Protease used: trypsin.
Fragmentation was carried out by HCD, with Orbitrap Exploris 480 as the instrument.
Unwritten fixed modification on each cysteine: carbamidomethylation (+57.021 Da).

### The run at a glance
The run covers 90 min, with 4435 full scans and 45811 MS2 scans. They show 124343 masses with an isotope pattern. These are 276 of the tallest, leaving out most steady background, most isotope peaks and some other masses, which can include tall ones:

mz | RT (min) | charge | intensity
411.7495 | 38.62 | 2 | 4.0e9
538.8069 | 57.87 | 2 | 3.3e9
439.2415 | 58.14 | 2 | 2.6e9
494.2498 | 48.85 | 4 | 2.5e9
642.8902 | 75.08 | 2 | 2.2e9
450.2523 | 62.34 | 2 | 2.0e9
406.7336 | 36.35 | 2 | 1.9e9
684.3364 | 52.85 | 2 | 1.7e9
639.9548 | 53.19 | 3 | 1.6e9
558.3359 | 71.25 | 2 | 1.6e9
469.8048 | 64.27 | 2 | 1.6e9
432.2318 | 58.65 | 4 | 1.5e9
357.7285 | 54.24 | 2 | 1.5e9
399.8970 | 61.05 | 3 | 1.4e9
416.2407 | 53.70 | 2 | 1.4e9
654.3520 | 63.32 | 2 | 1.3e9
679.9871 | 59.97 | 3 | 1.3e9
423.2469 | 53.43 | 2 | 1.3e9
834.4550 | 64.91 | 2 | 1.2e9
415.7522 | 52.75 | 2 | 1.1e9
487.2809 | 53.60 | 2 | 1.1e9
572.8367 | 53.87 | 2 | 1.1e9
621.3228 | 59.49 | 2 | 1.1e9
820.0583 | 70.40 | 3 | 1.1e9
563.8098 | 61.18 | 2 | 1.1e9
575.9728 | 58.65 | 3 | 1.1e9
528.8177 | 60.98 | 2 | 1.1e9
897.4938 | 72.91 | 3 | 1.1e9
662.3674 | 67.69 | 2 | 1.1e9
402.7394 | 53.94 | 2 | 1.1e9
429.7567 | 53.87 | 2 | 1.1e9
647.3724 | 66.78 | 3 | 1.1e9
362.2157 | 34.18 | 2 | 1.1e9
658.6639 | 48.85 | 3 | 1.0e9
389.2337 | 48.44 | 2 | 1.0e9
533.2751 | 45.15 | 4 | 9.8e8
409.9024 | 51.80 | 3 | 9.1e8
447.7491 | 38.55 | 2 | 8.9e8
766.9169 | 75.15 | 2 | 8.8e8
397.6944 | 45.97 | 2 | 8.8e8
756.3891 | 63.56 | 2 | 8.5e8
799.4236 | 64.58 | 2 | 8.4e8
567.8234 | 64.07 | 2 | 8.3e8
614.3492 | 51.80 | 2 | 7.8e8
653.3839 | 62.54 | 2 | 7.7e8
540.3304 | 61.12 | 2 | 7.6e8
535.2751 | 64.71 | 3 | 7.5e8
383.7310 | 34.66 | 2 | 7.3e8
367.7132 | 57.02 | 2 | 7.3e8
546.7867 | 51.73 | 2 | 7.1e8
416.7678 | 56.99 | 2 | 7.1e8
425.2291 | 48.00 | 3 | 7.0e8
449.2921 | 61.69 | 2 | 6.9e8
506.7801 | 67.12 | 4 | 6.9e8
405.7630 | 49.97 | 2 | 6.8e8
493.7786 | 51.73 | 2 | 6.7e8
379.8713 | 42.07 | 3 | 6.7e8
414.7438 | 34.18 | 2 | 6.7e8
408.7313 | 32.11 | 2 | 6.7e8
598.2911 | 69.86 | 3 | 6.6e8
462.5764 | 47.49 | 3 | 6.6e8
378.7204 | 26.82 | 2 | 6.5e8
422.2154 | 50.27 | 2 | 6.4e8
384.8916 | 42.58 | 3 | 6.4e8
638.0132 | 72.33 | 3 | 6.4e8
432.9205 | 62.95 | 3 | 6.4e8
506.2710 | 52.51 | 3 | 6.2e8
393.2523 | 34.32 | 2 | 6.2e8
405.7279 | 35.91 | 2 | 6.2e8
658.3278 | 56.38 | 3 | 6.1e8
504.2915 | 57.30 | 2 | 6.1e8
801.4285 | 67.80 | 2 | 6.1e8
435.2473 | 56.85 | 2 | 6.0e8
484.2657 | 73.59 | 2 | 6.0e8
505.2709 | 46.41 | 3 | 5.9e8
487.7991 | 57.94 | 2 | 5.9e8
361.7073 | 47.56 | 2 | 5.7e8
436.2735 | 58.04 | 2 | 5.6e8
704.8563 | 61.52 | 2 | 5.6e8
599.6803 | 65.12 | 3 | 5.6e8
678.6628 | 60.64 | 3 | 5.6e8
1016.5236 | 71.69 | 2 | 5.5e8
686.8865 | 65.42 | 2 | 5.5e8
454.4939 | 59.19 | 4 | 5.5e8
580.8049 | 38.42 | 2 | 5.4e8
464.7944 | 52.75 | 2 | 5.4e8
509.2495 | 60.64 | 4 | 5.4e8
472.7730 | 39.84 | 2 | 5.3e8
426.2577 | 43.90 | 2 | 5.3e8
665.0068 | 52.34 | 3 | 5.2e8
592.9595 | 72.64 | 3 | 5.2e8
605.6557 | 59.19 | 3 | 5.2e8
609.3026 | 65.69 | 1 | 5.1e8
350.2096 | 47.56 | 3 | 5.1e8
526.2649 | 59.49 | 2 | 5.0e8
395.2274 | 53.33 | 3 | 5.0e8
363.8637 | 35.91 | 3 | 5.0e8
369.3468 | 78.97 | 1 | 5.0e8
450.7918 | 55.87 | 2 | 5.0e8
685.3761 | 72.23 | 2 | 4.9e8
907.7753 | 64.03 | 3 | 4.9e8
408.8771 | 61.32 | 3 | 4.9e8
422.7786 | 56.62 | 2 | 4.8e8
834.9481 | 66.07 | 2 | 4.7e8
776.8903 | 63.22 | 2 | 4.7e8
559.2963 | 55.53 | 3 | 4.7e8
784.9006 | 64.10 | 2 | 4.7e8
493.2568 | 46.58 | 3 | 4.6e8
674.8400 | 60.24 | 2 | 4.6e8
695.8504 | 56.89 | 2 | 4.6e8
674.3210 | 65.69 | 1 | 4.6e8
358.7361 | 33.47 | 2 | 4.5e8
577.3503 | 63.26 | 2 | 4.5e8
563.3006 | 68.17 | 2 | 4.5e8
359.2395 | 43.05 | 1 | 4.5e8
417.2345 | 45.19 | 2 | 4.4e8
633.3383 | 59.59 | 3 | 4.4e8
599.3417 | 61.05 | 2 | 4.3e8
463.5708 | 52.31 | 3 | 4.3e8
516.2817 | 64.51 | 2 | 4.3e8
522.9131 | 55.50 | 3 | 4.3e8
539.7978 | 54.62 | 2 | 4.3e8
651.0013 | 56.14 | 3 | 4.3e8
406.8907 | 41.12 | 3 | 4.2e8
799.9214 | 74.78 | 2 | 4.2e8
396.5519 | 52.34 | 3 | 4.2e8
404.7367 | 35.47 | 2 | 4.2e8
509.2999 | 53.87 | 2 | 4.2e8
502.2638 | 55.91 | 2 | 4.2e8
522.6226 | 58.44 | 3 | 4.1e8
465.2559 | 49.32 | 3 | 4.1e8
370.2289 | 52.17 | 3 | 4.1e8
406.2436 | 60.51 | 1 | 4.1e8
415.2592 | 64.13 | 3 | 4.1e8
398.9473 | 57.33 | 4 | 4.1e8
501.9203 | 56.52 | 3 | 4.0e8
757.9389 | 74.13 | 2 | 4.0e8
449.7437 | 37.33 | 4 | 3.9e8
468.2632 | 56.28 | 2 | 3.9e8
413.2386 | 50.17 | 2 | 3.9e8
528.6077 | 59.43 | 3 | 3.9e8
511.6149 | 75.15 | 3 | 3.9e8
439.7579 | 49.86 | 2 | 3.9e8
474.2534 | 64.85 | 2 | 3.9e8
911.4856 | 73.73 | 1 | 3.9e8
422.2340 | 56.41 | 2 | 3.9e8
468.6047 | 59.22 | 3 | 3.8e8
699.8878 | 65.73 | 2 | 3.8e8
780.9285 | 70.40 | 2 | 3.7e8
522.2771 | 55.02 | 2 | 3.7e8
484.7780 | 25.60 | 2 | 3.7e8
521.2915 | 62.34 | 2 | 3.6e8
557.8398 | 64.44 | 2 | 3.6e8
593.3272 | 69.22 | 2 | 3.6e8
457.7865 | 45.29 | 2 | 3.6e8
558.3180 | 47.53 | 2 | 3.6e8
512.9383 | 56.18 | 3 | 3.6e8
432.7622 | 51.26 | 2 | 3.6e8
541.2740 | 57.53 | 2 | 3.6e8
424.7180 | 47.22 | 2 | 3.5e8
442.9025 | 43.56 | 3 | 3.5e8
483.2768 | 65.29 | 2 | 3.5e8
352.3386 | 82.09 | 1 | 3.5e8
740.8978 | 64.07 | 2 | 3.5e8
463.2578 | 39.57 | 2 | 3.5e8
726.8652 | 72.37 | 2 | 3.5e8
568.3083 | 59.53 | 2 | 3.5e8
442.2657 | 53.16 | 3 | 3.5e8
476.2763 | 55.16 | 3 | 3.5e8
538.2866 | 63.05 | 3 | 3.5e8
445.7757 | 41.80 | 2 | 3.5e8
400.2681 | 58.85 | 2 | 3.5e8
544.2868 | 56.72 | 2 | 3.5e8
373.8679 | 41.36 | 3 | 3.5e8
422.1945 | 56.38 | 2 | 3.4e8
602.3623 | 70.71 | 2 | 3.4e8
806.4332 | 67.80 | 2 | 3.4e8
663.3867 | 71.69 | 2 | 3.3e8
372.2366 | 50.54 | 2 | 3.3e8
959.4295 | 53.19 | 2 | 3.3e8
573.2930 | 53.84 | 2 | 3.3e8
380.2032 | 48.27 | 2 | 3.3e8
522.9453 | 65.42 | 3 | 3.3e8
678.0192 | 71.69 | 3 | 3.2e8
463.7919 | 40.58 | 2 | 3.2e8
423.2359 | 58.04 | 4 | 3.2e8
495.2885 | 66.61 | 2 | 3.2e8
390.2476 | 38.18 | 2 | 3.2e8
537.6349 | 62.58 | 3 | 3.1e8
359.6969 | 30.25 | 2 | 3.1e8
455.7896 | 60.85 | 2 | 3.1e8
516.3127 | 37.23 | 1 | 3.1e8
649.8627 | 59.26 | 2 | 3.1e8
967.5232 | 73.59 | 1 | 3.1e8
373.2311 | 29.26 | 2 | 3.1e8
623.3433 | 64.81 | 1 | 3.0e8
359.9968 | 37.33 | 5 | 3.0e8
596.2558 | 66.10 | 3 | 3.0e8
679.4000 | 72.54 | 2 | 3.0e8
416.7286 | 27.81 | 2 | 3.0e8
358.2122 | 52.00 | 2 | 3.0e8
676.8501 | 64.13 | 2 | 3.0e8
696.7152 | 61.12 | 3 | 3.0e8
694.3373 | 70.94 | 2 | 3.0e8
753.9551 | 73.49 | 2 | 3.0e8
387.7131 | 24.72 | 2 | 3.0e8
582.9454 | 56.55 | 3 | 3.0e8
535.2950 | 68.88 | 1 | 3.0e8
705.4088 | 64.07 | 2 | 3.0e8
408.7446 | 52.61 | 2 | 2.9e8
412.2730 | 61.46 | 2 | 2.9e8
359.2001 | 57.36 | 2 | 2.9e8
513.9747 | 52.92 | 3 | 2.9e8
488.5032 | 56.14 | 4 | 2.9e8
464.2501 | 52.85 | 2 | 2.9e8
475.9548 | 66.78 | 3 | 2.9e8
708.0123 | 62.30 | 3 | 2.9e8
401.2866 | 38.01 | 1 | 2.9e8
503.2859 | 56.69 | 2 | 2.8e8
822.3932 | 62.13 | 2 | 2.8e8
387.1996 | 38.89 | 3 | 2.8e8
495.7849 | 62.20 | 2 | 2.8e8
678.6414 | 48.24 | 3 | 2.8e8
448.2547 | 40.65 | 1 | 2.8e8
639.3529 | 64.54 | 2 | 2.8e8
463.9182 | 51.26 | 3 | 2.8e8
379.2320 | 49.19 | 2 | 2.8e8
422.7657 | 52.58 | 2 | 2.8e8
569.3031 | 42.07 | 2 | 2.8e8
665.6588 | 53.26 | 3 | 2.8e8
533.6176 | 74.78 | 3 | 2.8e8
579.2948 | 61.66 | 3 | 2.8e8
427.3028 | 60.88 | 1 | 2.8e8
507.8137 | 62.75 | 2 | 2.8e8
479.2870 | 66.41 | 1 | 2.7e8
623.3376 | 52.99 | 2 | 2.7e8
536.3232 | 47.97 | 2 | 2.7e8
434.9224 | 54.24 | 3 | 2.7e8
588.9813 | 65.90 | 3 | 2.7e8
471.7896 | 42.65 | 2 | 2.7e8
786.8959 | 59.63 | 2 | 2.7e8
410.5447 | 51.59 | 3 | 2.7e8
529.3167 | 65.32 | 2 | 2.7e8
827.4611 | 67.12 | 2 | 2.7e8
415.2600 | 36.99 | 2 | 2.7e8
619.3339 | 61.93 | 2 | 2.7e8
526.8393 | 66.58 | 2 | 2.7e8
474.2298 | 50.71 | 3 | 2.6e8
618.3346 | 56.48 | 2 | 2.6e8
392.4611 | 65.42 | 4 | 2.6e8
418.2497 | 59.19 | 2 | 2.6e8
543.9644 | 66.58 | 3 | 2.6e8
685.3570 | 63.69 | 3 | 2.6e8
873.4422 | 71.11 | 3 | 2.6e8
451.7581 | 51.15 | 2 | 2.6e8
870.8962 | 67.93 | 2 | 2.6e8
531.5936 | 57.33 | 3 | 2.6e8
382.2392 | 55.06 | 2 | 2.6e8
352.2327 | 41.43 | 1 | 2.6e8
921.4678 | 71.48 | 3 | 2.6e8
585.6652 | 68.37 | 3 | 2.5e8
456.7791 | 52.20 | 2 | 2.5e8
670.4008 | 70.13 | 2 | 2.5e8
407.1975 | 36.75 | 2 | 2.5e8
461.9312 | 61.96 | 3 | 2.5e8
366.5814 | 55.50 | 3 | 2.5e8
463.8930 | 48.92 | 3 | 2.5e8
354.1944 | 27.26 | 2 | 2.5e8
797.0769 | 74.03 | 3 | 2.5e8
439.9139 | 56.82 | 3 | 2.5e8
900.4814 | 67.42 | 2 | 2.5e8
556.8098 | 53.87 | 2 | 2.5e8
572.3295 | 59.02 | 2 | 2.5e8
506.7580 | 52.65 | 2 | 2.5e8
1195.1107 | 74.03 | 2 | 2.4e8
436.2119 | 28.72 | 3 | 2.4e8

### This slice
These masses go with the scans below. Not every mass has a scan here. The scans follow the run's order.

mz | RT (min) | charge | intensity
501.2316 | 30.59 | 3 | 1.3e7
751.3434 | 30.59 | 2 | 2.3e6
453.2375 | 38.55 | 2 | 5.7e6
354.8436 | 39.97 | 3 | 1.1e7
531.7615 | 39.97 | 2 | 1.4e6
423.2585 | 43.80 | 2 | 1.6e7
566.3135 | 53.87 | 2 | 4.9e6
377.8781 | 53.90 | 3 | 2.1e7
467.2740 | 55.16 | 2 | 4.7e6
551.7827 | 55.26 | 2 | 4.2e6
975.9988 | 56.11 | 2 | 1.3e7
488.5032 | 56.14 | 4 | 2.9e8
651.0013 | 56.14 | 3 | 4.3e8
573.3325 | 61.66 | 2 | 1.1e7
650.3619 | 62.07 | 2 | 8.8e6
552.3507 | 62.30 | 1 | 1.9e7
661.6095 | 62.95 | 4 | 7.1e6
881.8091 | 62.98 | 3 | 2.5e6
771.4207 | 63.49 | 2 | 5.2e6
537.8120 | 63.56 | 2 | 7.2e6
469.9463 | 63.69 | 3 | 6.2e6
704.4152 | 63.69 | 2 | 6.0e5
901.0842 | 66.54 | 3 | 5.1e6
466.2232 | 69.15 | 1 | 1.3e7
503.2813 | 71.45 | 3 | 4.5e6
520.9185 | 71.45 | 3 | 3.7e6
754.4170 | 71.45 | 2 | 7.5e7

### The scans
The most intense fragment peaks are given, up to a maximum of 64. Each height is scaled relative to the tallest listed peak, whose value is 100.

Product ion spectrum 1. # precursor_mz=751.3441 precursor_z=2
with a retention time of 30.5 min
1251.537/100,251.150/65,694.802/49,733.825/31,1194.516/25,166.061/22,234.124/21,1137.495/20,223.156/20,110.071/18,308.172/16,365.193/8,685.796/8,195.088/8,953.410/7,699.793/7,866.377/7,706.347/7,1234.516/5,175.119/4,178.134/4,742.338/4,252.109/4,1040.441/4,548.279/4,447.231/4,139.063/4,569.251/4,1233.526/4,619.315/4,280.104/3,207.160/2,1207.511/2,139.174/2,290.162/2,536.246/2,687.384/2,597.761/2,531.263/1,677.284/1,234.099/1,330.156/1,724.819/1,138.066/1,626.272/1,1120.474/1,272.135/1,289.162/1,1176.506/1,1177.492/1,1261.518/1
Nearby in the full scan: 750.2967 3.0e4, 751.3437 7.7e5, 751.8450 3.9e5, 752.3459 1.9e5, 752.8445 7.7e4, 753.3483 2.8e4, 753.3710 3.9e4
Potential peptides:
- LHGGPSSCSATGTNR (high)
Fragment matches:
110.071,imm H
175.119,y1
195.088,internal HG
223.156,a2
251.150,b2
252.109,internal HGG
272.135,y2-NH3
289.162,y2
290.162,b3-H2O
308.172,b3
365.193,b4
447.231,y4
531.263,b6-H2O
548.279,y5
569.251,y11++
597.761,y12++
619.315,y6
626.272,y13++
685.796,y14-H2O++
694.802,y14++
706.347,y7
742.338,precursor-H2O++
866.377,y8
953.410,y9
1040.441,y10
1120.474,y11-NH3
1137.495,y11
1176.506,y12-H2O
1177.492,y12-NH3
1194.516,y12
1233.526,y13-H2O
1234.516,y13-NH3
1251.537,y13

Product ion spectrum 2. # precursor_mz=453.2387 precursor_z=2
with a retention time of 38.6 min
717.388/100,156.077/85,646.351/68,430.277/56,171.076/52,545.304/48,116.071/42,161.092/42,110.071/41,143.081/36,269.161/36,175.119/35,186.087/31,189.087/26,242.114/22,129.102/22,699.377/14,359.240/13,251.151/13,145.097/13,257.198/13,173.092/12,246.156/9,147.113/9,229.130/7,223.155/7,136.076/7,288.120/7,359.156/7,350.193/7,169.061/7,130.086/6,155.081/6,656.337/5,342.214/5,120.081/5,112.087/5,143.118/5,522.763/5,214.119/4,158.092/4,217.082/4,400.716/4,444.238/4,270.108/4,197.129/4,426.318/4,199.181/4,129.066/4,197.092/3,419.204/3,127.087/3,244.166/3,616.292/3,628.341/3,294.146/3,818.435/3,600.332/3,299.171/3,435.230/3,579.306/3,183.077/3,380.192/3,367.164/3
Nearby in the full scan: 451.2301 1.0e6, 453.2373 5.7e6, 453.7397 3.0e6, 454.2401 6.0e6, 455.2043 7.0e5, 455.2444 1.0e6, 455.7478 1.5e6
Potential peptides:
- STATDALAR (high)
Fragment matches:
112.087,imm R-NH3
145.097,internal TA-CO
155.081,internal TA-H2O
158.092,y1-NH3
161.092,a2
171.076,b2-H2O
173.092,internal TA
175.119,y1
189.087,b2
217.082,internal TD
229.130,y2-NH3
242.114,b3-H2O
246.156,y2
270.108,internal ATD-H2O
288.120,internal ATD
342.214,y3-NH3
350.193,y7-H2O++
359.156,internal ATDA
359.240,y3
400.716,y8-H2O++
430.277,y4
545.304,y5
628.341,y6-H2O
646.351,y6
699.377,y7-H2O
717.388,y7
818.435,y8

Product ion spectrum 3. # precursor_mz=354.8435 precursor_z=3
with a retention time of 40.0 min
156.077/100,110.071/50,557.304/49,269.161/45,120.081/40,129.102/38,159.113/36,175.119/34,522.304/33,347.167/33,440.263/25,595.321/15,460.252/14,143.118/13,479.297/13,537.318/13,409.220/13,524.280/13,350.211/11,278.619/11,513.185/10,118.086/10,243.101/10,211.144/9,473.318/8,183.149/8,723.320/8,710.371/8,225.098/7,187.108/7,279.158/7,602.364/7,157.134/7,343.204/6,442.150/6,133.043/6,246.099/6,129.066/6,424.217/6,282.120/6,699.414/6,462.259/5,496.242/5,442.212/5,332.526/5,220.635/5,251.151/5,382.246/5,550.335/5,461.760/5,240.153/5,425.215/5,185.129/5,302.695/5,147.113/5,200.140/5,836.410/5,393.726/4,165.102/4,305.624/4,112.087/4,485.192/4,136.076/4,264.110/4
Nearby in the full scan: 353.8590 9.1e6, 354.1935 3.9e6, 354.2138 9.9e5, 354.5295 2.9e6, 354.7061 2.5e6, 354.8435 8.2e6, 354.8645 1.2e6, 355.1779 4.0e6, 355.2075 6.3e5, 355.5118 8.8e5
Potential peptides:
- AGSHCAPLLH (high)
Fragment matches:
110.071,imm H
129.066,b2
133.043,imm C(cam)
156.077,y1
240.153,y4++
251.151,y2-H2O
264.110,internal GSH-H2O
269.161,y2
282.120,internal GSH
382.246,y3
424.217,y7++
442.150,internal GSHC
442.212,internal CAPL
479.297,y4
485.192,a5
496.242,y9++
513.185,b5
550.335,y5
710.371,y6

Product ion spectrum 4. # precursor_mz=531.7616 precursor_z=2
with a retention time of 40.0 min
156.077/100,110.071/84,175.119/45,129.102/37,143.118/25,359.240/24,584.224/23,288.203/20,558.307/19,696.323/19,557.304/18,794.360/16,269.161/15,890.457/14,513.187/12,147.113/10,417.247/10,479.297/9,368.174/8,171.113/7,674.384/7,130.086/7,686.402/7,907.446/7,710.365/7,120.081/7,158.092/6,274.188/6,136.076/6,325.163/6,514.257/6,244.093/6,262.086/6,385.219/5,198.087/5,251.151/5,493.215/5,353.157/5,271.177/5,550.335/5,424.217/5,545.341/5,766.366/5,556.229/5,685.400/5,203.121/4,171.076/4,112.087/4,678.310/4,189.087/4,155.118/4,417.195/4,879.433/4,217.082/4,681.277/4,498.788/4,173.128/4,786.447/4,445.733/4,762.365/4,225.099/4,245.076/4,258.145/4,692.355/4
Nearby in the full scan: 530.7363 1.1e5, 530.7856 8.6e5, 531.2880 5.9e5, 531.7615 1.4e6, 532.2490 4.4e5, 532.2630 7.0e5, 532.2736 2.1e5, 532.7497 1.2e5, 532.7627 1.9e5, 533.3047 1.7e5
The same neutral mass as scan 3, at another charge and at about the same time. The peaks in common include that scan's b5, y1, y2, y4, y5, y6 and y7++.
Potential peptides:
- AGSHCAPLLH (high)
Fragment matches:
110.071,imm H
156.077,y1
198.087,b3-H2O
225.099,internal SH
251.151,y2-H2O
269.161,y2
325.163,a4
353.157,b4
424.217,y7++
479.297,y4
513.187,b5
550.335,y5
556.229,a6
584.224,b6
681.277,b7
710.365,y6
766.366,a8
794.360,b8
907.446,b9

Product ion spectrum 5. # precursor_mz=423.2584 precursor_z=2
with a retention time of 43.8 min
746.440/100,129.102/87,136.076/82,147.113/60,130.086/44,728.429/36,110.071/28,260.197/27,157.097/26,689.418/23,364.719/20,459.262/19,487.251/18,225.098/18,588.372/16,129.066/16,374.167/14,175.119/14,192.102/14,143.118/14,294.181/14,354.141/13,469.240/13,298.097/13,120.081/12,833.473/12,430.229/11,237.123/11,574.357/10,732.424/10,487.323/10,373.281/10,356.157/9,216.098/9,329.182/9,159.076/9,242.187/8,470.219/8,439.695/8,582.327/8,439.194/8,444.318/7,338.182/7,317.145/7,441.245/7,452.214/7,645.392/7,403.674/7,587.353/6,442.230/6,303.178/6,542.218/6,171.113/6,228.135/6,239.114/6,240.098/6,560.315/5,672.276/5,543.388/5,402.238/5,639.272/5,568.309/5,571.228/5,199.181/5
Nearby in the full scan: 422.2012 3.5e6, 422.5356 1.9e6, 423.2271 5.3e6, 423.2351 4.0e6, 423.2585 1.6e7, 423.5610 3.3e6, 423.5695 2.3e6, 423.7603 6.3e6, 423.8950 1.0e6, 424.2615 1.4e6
Potential peptides:
- VGTTNIIK (high)
Fragment matches:
129.102,a2
130.086,y1-NH3
147.113,y1
157.097,b2
159.076,internal GT
216.098,internal TN
228.135,internal NI
242.187,y2-H2O
260.197,y2
317.145,internal TTN
329.182,internal TNI
364.719,y7-H2O++
373.281,y3
374.167,internal GTTN
430.229,internal TTNI
487.323,y4
568.309,b6-H2O
588.372,y5
689.418,y6
728.429,y7-H2O
746.440,y7

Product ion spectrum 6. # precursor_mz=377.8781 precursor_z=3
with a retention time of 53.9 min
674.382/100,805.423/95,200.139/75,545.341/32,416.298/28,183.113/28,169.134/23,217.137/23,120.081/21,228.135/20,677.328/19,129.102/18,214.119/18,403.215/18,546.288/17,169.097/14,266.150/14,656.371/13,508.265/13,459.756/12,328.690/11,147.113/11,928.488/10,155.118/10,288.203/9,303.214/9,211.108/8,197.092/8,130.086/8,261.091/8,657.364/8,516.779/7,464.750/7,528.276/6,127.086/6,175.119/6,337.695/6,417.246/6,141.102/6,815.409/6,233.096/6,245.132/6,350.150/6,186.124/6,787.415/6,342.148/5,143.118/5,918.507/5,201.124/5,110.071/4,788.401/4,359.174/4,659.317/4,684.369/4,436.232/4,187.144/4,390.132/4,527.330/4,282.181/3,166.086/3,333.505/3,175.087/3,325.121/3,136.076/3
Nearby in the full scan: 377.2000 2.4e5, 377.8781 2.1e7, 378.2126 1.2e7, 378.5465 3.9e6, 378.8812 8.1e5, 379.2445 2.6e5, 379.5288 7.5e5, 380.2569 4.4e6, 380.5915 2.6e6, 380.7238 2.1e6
Potential peptides:
- VNLMEELRK (high)
Fragment matches:
129.102,y1-H2O
130.086,y1-NH3
147.113,y1
186.124,a2
197.092,b2-NH3
200.139,y3-NH3++
214.119,b2
217.137,internal LM-CO
228.135,internal NL
233.096,internal ME-CO
245.132,internal LM
261.091,internal ME
303.214,y2
328.690,y5-H2O++
337.695,y5++
359.174,internal NLM
390.132,internal MEE
403.215,y6++
416.298,y3
459.756,y7++
508.265,y8-NH3++
516.779,y8++
527.330,y4-H2O
528.276,internal EELR
545.341,y4
656.371,y5-H2O
674.382,y5
787.415,y6-H2O
788.401,y6-NH3
805.423,y6
918.507,y7

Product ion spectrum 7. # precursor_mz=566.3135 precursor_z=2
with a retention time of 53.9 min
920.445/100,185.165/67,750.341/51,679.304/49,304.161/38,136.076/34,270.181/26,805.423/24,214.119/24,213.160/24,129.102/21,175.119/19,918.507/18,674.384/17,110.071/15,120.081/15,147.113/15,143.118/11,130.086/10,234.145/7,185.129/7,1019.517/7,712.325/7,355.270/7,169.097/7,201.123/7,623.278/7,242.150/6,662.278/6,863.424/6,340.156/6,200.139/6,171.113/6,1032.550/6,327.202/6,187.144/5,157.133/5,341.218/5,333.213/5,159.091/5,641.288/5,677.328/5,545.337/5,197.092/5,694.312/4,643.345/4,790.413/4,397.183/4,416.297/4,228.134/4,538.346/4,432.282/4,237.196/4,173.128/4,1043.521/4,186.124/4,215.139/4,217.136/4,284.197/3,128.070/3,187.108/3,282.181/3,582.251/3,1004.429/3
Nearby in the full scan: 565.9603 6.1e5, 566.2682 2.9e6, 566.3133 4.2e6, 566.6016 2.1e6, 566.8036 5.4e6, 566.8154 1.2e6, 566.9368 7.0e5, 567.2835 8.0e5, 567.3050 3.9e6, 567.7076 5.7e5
Same neutral mass as scan 6, in a different charge state and at about the same time. Shared peaks include that scan's b2, y1, y3, y4, y5, y6 and y7.
Potential peptides:
- VNLMEELRK (high)
Fragment matches:
129.102,y1-H2O
130.086,y1-NH3
147.113,y1
186.124,a2
197.092,b2-NH3
214.119,b2
327.202,b3
416.297,y3
545.337,y4
674.384,y5
805.423,y6
918.507,y7
1032.550,y8

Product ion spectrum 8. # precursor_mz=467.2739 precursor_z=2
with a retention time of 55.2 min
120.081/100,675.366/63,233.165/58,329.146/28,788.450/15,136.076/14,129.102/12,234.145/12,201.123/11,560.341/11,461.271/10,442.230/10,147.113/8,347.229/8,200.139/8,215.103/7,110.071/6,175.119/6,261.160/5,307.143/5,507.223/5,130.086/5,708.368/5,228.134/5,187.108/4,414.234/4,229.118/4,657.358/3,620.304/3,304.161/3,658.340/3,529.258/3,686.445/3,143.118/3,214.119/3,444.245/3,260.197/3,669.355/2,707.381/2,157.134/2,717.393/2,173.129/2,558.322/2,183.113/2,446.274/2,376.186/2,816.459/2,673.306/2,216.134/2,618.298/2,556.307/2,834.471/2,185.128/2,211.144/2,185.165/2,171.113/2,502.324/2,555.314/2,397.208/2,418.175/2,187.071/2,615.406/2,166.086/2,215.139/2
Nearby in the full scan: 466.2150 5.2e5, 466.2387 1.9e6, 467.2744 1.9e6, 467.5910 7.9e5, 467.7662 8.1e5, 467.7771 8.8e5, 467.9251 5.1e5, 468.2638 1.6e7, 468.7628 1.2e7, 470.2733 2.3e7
Potential peptides:
- VEQFGIIK (fairly high)
Fragment matches:
120.081,imm F
129.102,y1-H2O
130.086,y1-NH3
147.113,y1
201.123,a2
229.118,b2
260.197,y2
560.341,y5-NH3
816.459,y7-H2O
834.471,y7

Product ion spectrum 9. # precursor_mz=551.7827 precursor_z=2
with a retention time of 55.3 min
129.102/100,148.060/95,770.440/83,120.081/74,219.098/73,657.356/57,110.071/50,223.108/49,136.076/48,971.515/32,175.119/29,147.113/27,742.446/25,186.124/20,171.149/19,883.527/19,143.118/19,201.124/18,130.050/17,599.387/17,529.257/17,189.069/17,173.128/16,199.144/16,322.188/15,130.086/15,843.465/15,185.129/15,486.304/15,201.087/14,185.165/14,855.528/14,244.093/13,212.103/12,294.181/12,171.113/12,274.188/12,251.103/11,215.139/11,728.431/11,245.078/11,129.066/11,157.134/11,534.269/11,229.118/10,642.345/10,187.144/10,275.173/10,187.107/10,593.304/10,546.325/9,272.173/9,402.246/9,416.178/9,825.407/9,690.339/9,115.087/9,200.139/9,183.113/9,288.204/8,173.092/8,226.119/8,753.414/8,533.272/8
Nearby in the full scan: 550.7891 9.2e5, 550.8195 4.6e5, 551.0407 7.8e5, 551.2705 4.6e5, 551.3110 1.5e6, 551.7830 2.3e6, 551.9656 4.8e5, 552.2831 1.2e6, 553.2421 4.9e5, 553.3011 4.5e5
Potential peptides:
- MGADELLTPR (fairly high)
Fragment matches:
175.119,y1
189.069,b2
272.173,y2
486.304,y4
599.387,y5
728.431,y6
843.465,y7
971.515,y9

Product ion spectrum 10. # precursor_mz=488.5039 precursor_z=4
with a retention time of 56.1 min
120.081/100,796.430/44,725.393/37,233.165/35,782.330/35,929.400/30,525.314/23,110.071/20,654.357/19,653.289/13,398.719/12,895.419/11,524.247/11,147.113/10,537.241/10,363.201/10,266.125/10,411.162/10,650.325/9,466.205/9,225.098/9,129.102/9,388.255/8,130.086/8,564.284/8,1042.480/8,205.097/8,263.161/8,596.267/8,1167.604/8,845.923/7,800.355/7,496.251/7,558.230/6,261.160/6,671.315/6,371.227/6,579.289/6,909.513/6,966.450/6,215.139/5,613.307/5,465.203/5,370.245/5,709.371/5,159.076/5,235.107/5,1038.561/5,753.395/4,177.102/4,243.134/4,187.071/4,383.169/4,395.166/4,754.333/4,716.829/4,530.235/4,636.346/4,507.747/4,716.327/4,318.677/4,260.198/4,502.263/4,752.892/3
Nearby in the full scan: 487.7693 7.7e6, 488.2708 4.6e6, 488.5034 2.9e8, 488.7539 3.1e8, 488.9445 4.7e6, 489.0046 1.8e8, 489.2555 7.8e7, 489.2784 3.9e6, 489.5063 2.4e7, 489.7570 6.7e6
Potential peptides:
- IFGESHIEEIAAEHQLK (high)
Fragment matches:
110.071,imm H
120.081,imm F
129.102,y1-H2O
130.086,y1-NH3
147.113,y1
159.076,internal GE-CO
177.102,internal FG-CO
187.071,internal GE
205.097,internal FG
215.139,internal IE-CO
225.098,internal SH
233.165,a2
243.134,internal IE
260.198,y2
261.160,b2
263.161,y4++
266.125,internal HQ
318.677,y5-H2O++
363.201,y6++
370.245,y3-H2O
371.227,y3-NH3
388.255,y3
395.166,internal EHQ
398.719,y7++
411.162,internal GESH
466.205,internal AEHQ
502.263,y13+++
525.314,y4
564.284,y15+++
613.307,y16+++
636.346,y5-H2O
654.357,y5
671.315,b6
709.371,y12++
725.393,y6
752.892,y13++
753.395,y13++ isotope
796.430,y7
845.923,y15++
909.513,y8
1038.561,y9
1042.480,b9
1167.604,y10

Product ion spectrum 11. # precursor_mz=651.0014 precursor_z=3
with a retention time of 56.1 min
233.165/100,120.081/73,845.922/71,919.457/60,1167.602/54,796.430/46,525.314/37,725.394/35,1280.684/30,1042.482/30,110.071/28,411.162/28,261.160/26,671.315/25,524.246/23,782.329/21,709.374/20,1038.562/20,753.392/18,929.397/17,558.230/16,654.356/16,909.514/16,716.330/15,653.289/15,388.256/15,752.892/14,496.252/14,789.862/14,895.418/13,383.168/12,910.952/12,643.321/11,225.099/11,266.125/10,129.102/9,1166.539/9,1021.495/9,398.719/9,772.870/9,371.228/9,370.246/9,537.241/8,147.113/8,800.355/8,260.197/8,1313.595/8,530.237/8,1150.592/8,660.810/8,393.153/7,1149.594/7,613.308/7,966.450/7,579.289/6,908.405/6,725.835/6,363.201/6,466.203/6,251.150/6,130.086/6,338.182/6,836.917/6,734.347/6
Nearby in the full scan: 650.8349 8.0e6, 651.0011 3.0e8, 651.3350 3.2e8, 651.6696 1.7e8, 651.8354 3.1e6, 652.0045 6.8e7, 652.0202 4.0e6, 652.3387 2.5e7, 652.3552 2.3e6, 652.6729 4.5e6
The same neutral mass as scan 10, at another charge and at about the same time. Recurring here: that scan's y7++, y8, y9, y10, y12++, y13++, y15++ and y16+++.
Potential peptides:
- IFGESHIEEIAAEHQLK (high)
Fragment matches:
110.071,imm H
120.081,imm F
129.102,y1-H2O
130.086,y1-NH3
147.113,y1
225.099,internal SH
233.165,a2
251.150,internal HI
260.197,y2
261.160,b2
266.125,internal HQ
338.182,internal SHI
363.201,y6++
370.246,y3-H2O
371.228,y3-NH3
388.256,y3
398.719,y7++
411.162,internal GESH
466.203,internal AEHQ
525.314,y4
613.308,y16+++
643.321,a6
654.356,y5
671.315,b6
709.374,y12++
725.394,y6
752.892,y13++
753.392,y13++ isotope
796.430,y7
836.917,y15-H2O++
845.922,y15++
909.514,y8
910.952,y16-NH3++
919.457,y16++
1038.562,y9
1042.482,b9
1149.594,y10-H2O
1150.592,y10-H2O isotope
1167.602,y10
1280.684,y11

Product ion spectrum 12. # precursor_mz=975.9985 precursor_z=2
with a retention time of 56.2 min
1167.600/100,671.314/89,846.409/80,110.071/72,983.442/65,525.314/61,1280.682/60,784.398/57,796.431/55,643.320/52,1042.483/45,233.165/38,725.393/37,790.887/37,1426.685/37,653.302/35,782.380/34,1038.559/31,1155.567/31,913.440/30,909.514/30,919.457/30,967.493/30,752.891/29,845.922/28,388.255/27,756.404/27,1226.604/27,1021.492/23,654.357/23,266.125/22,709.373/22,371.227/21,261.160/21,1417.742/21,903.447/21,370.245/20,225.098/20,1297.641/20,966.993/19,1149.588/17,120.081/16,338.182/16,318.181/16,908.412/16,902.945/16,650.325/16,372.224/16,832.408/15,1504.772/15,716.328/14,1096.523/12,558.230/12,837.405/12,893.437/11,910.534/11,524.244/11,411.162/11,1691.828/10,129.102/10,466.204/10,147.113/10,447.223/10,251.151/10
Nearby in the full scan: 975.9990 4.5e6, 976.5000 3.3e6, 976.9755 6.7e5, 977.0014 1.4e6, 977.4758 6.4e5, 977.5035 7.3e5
The same neutral mass as scan 11, in a different charge state and at about the same time. Shared peaks include that scan's y8, y9, y10, y11, y12++, y13++, y15++ and y16++.
Potential peptides:
- IFGESHIEEIAAEHQLK (high)
Fragment matches:
110.071,imm H
120.081,imm F
129.102,y1-H2O
147.113,y1
225.098,internal SH
233.165,a2
251.151,internal HI
261.160,b2
266.125,internal HQ
318.181,b3
338.182,internal SHI
370.245,y3-H2O
371.227,y3-NH3
388.255,y3
411.162,internal GESH
447.223,b4
466.204,internal AEHQ
525.314,y4
643.320,a6
653.302,b6-H2O
654.357,y5
671.314,b6
709.373,y12++
725.393,y6
752.891,y13++
756.404,a7
782.380,b14++
784.398,b7
796.431,y7
837.405,b15-H2O++
845.922,y15++
846.409,b15++
902.945,b16++
903.447,b16++ isotope
909.514,y8
913.440,b8
919.457,y16++
966.993,precursor-H2O++
967.493,precursor-NH3++
1038.559,y9
1042.483,b9
1149.588,y10-H2O
1155.567,b10
1167.600,y10
1226.604,b11
1280.682,y11
1297.641,b12
1417.742,y12
1426.685,b13
1504.772,y13

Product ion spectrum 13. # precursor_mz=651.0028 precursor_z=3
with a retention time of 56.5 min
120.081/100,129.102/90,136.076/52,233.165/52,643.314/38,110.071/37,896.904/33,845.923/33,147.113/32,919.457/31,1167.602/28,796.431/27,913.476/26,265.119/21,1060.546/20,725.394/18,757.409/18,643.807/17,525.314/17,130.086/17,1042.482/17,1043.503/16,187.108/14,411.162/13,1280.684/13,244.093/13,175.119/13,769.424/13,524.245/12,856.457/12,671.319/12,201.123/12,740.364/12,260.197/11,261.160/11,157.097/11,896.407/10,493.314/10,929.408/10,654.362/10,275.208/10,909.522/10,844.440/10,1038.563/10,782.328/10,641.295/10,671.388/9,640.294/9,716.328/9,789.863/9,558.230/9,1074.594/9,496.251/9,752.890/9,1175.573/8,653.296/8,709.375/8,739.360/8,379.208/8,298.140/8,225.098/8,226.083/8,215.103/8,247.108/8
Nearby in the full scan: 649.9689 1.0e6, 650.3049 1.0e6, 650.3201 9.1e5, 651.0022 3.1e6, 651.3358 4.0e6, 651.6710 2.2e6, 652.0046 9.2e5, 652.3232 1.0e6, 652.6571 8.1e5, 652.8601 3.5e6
The same neutral mass as scan 10, at another charge and at about the same time. Shared peaks include scan 10's y6, y7, y8, y9, y10, y12++, y13++ and y15++.
Potential peptides:
- IFGESHIEEIAAEHQLK (high)
Fragment matches:
110.071,imm H
120.081,imm F
129.102,y1-H2O
130.086,y1-NH3
147.113,y1
225.098,internal SH
233.165,a2
260.197,y2
261.160,b2
379.208,internal HQL
411.162,internal GESH
525.314,y4
654.362,y5
671.319,b6
709.375,y12++
725.394,y6
752.890,y13++
796.431,y7
845.923,y15++
909.522,y8
919.457,y16++
1038.563,y9
1042.482,b9
1167.602,y10
1280.684,y11

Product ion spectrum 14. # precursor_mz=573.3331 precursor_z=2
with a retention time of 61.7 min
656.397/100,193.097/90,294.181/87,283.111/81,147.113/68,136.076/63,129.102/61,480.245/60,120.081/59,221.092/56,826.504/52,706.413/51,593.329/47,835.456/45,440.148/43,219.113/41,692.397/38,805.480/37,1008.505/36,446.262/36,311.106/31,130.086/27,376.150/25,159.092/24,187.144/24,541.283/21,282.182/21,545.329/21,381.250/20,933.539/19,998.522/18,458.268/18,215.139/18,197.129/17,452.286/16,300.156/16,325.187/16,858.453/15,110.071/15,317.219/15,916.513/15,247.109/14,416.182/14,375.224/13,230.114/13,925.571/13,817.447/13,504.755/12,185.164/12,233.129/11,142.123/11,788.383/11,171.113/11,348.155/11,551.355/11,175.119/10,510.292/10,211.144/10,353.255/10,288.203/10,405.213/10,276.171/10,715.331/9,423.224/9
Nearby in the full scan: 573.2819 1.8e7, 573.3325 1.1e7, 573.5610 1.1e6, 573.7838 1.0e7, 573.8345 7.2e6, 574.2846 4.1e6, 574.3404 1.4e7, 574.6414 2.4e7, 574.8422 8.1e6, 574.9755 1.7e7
Potential peptides:
- GYVGLPLAVEK (high)
Fragment matches:
129.102,y1-H2O
130.086,y1-NH3
136.076,imm Y
147.113,y1
193.097,a2
221.092,b2
282.182,internal PLA
300.156,internal AVE
375.224,y3
381.250,internal GLPL
446.262,y4
510.292,internal PLAVE
656.397,y6
826.504,y8
925.571,y9

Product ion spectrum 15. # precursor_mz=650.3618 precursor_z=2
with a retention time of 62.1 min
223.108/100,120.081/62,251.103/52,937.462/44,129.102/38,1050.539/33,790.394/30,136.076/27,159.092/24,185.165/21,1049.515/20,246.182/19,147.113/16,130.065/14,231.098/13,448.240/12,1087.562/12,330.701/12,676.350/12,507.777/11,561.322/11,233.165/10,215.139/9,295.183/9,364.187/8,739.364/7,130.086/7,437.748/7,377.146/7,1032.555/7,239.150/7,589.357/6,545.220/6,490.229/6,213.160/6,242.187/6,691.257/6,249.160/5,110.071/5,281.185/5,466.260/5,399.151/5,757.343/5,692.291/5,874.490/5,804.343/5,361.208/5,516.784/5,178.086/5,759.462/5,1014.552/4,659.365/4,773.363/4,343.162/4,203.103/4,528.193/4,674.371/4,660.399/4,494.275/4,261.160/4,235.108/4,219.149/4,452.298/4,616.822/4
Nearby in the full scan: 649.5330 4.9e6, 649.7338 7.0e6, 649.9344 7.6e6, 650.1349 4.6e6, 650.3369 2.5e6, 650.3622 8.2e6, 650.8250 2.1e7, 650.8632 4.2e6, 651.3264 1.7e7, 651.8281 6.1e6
Potential peptides:
- VIGENIDDLIAK (fairly high)
Fragment matches:
129.102,y1-H2O
130.086,y1-NH3
147.113,y1
185.165,a2
213.160,b2
242.187,a3
674.371,y6
1087.562,y10

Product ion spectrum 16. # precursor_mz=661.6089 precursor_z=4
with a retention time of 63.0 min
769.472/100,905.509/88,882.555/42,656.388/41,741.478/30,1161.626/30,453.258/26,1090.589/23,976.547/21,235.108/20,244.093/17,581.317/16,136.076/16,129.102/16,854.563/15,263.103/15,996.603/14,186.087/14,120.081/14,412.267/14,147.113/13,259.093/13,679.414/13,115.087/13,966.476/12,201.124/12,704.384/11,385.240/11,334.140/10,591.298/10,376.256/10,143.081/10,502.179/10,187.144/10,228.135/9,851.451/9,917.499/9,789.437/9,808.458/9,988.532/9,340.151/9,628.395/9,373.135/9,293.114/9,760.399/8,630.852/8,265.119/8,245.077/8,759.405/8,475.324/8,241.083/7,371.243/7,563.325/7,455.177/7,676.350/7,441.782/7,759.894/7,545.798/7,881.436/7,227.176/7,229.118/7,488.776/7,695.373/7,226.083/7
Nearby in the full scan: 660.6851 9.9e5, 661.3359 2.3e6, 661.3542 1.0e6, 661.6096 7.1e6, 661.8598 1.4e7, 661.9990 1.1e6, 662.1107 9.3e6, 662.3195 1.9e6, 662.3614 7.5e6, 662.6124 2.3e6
Potential peptides:
- AAIRPFLLNEEEVANAPEGFVTKK (high)
Fragment matches:
115.087,a2
120.081,imm F
129.102,y1-H2O
143.081,b2
147.113,y1
186.087,internal AN
201.124,internal VT
226.083,internal NE-H2O
227.176,internal LL
228.135,internal LN
229.118,internal EV
241.083,internal EE-H2O
244.093,internal NE
259.093,internal EE
334.140,internal EGF
373.135,internal NEE
376.256,y3
385.240,b7++
412.267,b4
441.782,b8++
453.258,y8++
475.324,y4
488.776,y9++
502.179,internal NEEE
545.798,y10++
563.325,b10++
581.317,y11++
628.395,a6
630.852,y12++
656.388,b6
679.414,y6
695.373,y13++
741.478,a7
759.894,y14++
760.399,y14++ isotope
769.472,b7
808.458,y7
854.563,a8
881.436,y16++
882.555,b8
905.509,y8
976.547,y9
996.603,b9
1090.589,y10
1161.626,y11

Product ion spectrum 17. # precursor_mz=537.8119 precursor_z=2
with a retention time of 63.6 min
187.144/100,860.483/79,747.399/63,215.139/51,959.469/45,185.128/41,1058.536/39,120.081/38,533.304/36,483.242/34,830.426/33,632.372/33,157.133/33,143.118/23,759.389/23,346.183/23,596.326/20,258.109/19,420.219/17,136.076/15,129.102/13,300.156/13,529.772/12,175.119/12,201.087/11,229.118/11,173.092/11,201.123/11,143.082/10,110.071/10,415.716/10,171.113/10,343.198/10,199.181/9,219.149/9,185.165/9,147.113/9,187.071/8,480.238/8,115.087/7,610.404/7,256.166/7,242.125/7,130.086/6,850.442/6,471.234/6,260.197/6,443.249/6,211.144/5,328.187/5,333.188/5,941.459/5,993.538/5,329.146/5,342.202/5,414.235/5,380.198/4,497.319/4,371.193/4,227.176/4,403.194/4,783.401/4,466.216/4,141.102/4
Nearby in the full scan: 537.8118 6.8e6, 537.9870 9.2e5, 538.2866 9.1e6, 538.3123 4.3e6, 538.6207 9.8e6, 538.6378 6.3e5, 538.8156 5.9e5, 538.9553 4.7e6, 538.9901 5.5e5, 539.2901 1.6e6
Potential peptides:
- TLLDVISGTR (high)
Fragment matches:
175.119,y1
187.144,a2
215.139,b2
328.187,internal LDV
333.188,y3
342.202,internal LLD
403.194,y4-NH3
420.219,y4
443.249,b4
533.304,y5
632.372,y6
747.399,y7
860.483,y8
Probable second peptide in the scan: IAAEGIVEAYIHGGGR/3 at m/z 538.29, with b2 185.128, b3 256.166, y4 346.183, y5 483.242, y6 596.326, y7 759.389, y8 830.426, y9 959.469, y10 1058.536

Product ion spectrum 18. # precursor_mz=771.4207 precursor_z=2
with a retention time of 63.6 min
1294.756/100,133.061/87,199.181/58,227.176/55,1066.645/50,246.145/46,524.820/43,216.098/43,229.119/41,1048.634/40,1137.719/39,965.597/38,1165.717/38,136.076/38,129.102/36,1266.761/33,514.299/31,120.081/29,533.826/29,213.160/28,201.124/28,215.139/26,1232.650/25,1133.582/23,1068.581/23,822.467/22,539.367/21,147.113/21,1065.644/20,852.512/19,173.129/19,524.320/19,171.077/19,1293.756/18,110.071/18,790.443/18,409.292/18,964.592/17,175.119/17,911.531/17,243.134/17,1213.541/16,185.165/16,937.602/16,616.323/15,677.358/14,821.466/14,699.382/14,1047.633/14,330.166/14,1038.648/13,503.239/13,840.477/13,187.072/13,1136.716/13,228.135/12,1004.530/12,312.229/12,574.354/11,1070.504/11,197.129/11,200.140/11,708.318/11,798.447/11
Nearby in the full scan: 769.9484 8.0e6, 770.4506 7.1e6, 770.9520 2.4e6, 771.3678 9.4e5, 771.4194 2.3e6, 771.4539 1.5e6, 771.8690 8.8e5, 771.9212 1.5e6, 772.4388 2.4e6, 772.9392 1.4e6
Potential peptides:
- EGMLTVIVGQPNVGK (medium)
Fragment matches:
129.102,y1-H2O
147.113,y1
187.072,b2
514.299,y5
699.382,y7
798.447,y8
911.531,y9

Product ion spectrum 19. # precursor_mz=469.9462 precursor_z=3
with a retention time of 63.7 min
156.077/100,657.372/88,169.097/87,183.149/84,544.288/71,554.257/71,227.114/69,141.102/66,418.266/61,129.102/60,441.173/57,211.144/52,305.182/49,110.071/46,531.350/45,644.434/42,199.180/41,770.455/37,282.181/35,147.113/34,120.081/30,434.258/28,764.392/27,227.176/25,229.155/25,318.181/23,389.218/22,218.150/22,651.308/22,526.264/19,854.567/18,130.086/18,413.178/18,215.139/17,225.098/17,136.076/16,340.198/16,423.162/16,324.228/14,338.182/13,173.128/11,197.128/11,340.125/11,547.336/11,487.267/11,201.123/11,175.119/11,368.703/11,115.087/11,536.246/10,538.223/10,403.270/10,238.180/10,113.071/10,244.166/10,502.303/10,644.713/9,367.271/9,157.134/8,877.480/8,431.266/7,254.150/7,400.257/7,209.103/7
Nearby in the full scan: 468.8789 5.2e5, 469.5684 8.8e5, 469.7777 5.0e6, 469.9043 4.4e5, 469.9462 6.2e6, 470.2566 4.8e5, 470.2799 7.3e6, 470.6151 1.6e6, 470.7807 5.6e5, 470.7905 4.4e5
Potential peptides:
- TDSHIPILILSAK (high)
Fragment matches:
110.071,imm H
129.102,y1-H2O
130.086,y1-NH3
147.113,y1
201.123,y2-NH3
218.150,y2
305.182,y3
324.228,internal IPI
338.182,internal SHI
340.125,internal DSH
400.257,y4-H2O
413.178,a4
418.266,y4
423.162,b4-H2O
441.173,b4
526.264,a5
531.350,y5
536.246,b5-H2O
554.257,b5
644.434,y6
651.308,b6
764.392,b7
854.567,y8
877.480,b8

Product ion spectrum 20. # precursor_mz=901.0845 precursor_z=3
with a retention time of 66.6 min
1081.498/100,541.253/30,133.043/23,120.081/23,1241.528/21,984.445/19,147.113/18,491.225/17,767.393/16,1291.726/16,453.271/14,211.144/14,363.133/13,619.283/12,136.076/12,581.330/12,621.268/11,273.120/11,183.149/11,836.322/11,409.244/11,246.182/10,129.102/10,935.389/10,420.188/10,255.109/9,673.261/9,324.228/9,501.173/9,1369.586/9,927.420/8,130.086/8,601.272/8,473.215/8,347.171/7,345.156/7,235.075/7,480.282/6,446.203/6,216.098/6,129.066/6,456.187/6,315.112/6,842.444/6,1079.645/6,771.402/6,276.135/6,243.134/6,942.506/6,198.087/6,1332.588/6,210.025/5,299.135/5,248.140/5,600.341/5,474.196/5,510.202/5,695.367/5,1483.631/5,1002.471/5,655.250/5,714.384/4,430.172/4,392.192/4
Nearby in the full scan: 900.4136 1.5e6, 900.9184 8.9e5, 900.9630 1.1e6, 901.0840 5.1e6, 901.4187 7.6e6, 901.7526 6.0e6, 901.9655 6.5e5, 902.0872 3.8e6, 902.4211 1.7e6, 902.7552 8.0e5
Potential peptides:
- GSQFAQPLLEFNGACPGCGETAYVK (high)
Fragment matches:
120.081,imm F
129.066,internal GA
129.102,y1-H2O
130.086,y1-NH3
133.043,imm C(cam)
136.076,imm Y
147.113,y1
183.149,internal PL-CO
198.087,internal SQ-H2O
211.144,internal PL
216.098,internal SQ
243.134,internal LE
246.182,y2
248.140,internal QF-CO
255.109,b3-H2O
273.120,b3
276.135,internal QF
315.112,internal CPG
324.228,internal PLL
347.171,internal QFA
392.192,a4
409.244,y3
420.188,b4
453.271,internal PLLE
473.215,b5-H2O
474.196,b5-NH3
480.282,y4
491.225,b5
501.173,internal PGCGE
541.253,y10++
581.330,y5
600.341,internal PLLEF
601.272,b6-H2O
619.283,b6
621.268,y11++
714.384,internal PLLEFN
767.393,y7
927.420,y8
942.506,b9
984.445,y9
1081.498,y10
1241.528,y11
1369.586,y13
1483.631,y14

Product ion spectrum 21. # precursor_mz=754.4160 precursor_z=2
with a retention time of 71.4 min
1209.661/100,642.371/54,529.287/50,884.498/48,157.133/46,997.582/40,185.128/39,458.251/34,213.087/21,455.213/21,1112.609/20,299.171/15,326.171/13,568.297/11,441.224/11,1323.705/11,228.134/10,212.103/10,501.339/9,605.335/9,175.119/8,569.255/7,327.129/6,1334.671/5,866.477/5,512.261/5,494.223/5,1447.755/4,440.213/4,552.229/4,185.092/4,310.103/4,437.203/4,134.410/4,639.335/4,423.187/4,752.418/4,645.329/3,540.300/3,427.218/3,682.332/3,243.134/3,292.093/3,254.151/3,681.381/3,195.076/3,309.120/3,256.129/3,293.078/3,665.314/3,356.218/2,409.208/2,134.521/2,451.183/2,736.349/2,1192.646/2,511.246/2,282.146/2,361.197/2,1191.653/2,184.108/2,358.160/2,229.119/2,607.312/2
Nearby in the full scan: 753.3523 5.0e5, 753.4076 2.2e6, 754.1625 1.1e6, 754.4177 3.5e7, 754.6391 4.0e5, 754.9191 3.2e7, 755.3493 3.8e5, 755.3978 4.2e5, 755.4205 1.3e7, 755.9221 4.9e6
Potential peptides:
- ALNPDLEIIAPWR (high)
Fragment matches:
157.133,a2
175.119,y1
184.108,internal NP-CO
185.092,internal PD-CO
185.128,b2
212.103,internal NP
213.087,internal PD
228.134,internal LN
229.119,internal DL
243.134,internal LE
282.146,b3-NH3
299.171,b3
326.171,internal PDL
327.129,internal NPD
356.218,internal LEI
358.160,internal DLE
361.197,y2
440.213,internal LNPD
441.224,y3-NH3
455.213,internal PDLE
458.251,y3
494.223,b5-NH3
511.246,b5
512.261,y4-NH3
529.287,y4
568.297,internal PDLEI
605.335,y10++
607.312,b6-NH3
642.371,y5
681.381,internal PDLEII
736.349,b7-NH3
884.498,y7
997.582,y8
1112.609,y9
1191.653,y10-H2O
1209.661,y10
1323.705,y11

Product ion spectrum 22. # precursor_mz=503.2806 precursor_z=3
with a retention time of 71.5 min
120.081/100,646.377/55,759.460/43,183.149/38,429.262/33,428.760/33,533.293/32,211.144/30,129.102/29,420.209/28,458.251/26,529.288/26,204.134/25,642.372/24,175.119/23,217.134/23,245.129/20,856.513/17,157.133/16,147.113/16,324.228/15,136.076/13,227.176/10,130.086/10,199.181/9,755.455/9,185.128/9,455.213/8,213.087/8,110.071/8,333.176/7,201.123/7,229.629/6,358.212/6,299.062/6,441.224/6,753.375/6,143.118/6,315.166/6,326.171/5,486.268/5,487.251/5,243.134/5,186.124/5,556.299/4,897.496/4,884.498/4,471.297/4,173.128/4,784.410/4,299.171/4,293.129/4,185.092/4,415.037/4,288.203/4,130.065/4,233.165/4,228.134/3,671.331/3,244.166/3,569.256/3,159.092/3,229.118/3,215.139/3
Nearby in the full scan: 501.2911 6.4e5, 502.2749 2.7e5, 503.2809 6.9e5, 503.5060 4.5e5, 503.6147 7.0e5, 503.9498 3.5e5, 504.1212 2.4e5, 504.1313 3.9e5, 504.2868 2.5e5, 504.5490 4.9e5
Same neutral mass as scan 21, in a different charge state and at about the same time. Recurring here: scan 21's b2, b3, y1, y3, y4, y5 and y7.
Potential peptides:
- ALNPDLEIIAPWR (high)
Fragment matches:
157.133,a2
159.092,imm W
175.119,y1
185.128,b2
229.629,y3++
299.171,b3
441.224,y3-NH3
458.251,y3
529.288,y4
642.372,y5
753.375,b7
755.455,y6
884.498,y7

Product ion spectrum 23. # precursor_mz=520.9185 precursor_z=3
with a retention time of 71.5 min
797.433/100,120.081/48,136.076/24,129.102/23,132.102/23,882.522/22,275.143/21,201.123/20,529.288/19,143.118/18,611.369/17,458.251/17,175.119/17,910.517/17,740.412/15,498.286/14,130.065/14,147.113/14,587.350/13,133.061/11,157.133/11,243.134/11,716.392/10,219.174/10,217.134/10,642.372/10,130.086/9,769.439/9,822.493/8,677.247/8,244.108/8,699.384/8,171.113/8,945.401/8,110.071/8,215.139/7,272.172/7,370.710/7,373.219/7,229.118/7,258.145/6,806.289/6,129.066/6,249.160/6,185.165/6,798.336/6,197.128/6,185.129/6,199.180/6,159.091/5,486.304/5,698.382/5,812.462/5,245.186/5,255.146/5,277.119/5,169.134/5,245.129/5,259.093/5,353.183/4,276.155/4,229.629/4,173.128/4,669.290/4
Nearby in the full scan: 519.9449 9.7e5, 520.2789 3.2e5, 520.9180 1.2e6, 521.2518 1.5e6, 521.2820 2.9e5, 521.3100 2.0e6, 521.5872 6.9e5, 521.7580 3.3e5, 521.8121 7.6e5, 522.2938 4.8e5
Potential peptides:
- ALNPDLEIIAPWR with an iron(III) ion in place of three protons (+52.911 Da); the site is not settled (low)
Fragment matches:
157.133,a2
159.091,imm W
175.119,y1
185.129,b2
229.629,y3++
458.251,y3
529.288,y4
642.372,y5
677.247,b6
806.289,b7

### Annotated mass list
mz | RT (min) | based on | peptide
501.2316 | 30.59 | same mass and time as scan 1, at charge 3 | LHGGPSSCSATGTNR
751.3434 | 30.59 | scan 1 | LHGGPSSCSATGTNR
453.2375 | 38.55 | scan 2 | STATDALAR
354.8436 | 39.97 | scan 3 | AGSHCAPLLH
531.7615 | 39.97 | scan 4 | AGSHCAPLLH
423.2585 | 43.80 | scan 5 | VGTTNIIK
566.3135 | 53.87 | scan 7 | VNLMEELRK
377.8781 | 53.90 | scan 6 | VNLMEELRK
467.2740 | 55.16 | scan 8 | VEQFGIIK
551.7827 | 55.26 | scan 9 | MGADELLTPR
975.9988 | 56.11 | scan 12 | IFGESHIEEIAAEHQLK
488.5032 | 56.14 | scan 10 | IFGESHIEEIAAEHQLK
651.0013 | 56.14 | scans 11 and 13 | IFGESHIEEIAAEHQLK
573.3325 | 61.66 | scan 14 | GYVGLPLAVEK
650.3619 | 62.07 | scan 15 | VIGENIDDLIAK
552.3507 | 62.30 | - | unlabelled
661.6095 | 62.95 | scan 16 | AAIRPFLLNEEEVANAPEGFVTKK
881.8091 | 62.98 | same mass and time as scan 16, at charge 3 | AAIRPFLLNEEEVANAPEGFVTKK
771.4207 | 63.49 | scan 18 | EGMLTVIVGQPNVGK (uncertain)
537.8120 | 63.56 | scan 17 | TLLDVISGTR
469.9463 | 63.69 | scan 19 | TDSHIPILILSAK
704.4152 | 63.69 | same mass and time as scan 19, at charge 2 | TDSHIPILILSAK
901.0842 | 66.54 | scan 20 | GSQFAQPLLEFNGACPGCGETAYVK
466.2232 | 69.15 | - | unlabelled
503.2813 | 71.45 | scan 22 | ALNPDLEIIAPWR
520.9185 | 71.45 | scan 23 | ALNPDLEIIAPWR and an iron(III) ion in place of three protons (+52.911 Da), position not fixed by the fragments (only a guess)
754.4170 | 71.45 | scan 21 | ALNPDLEIIAPWR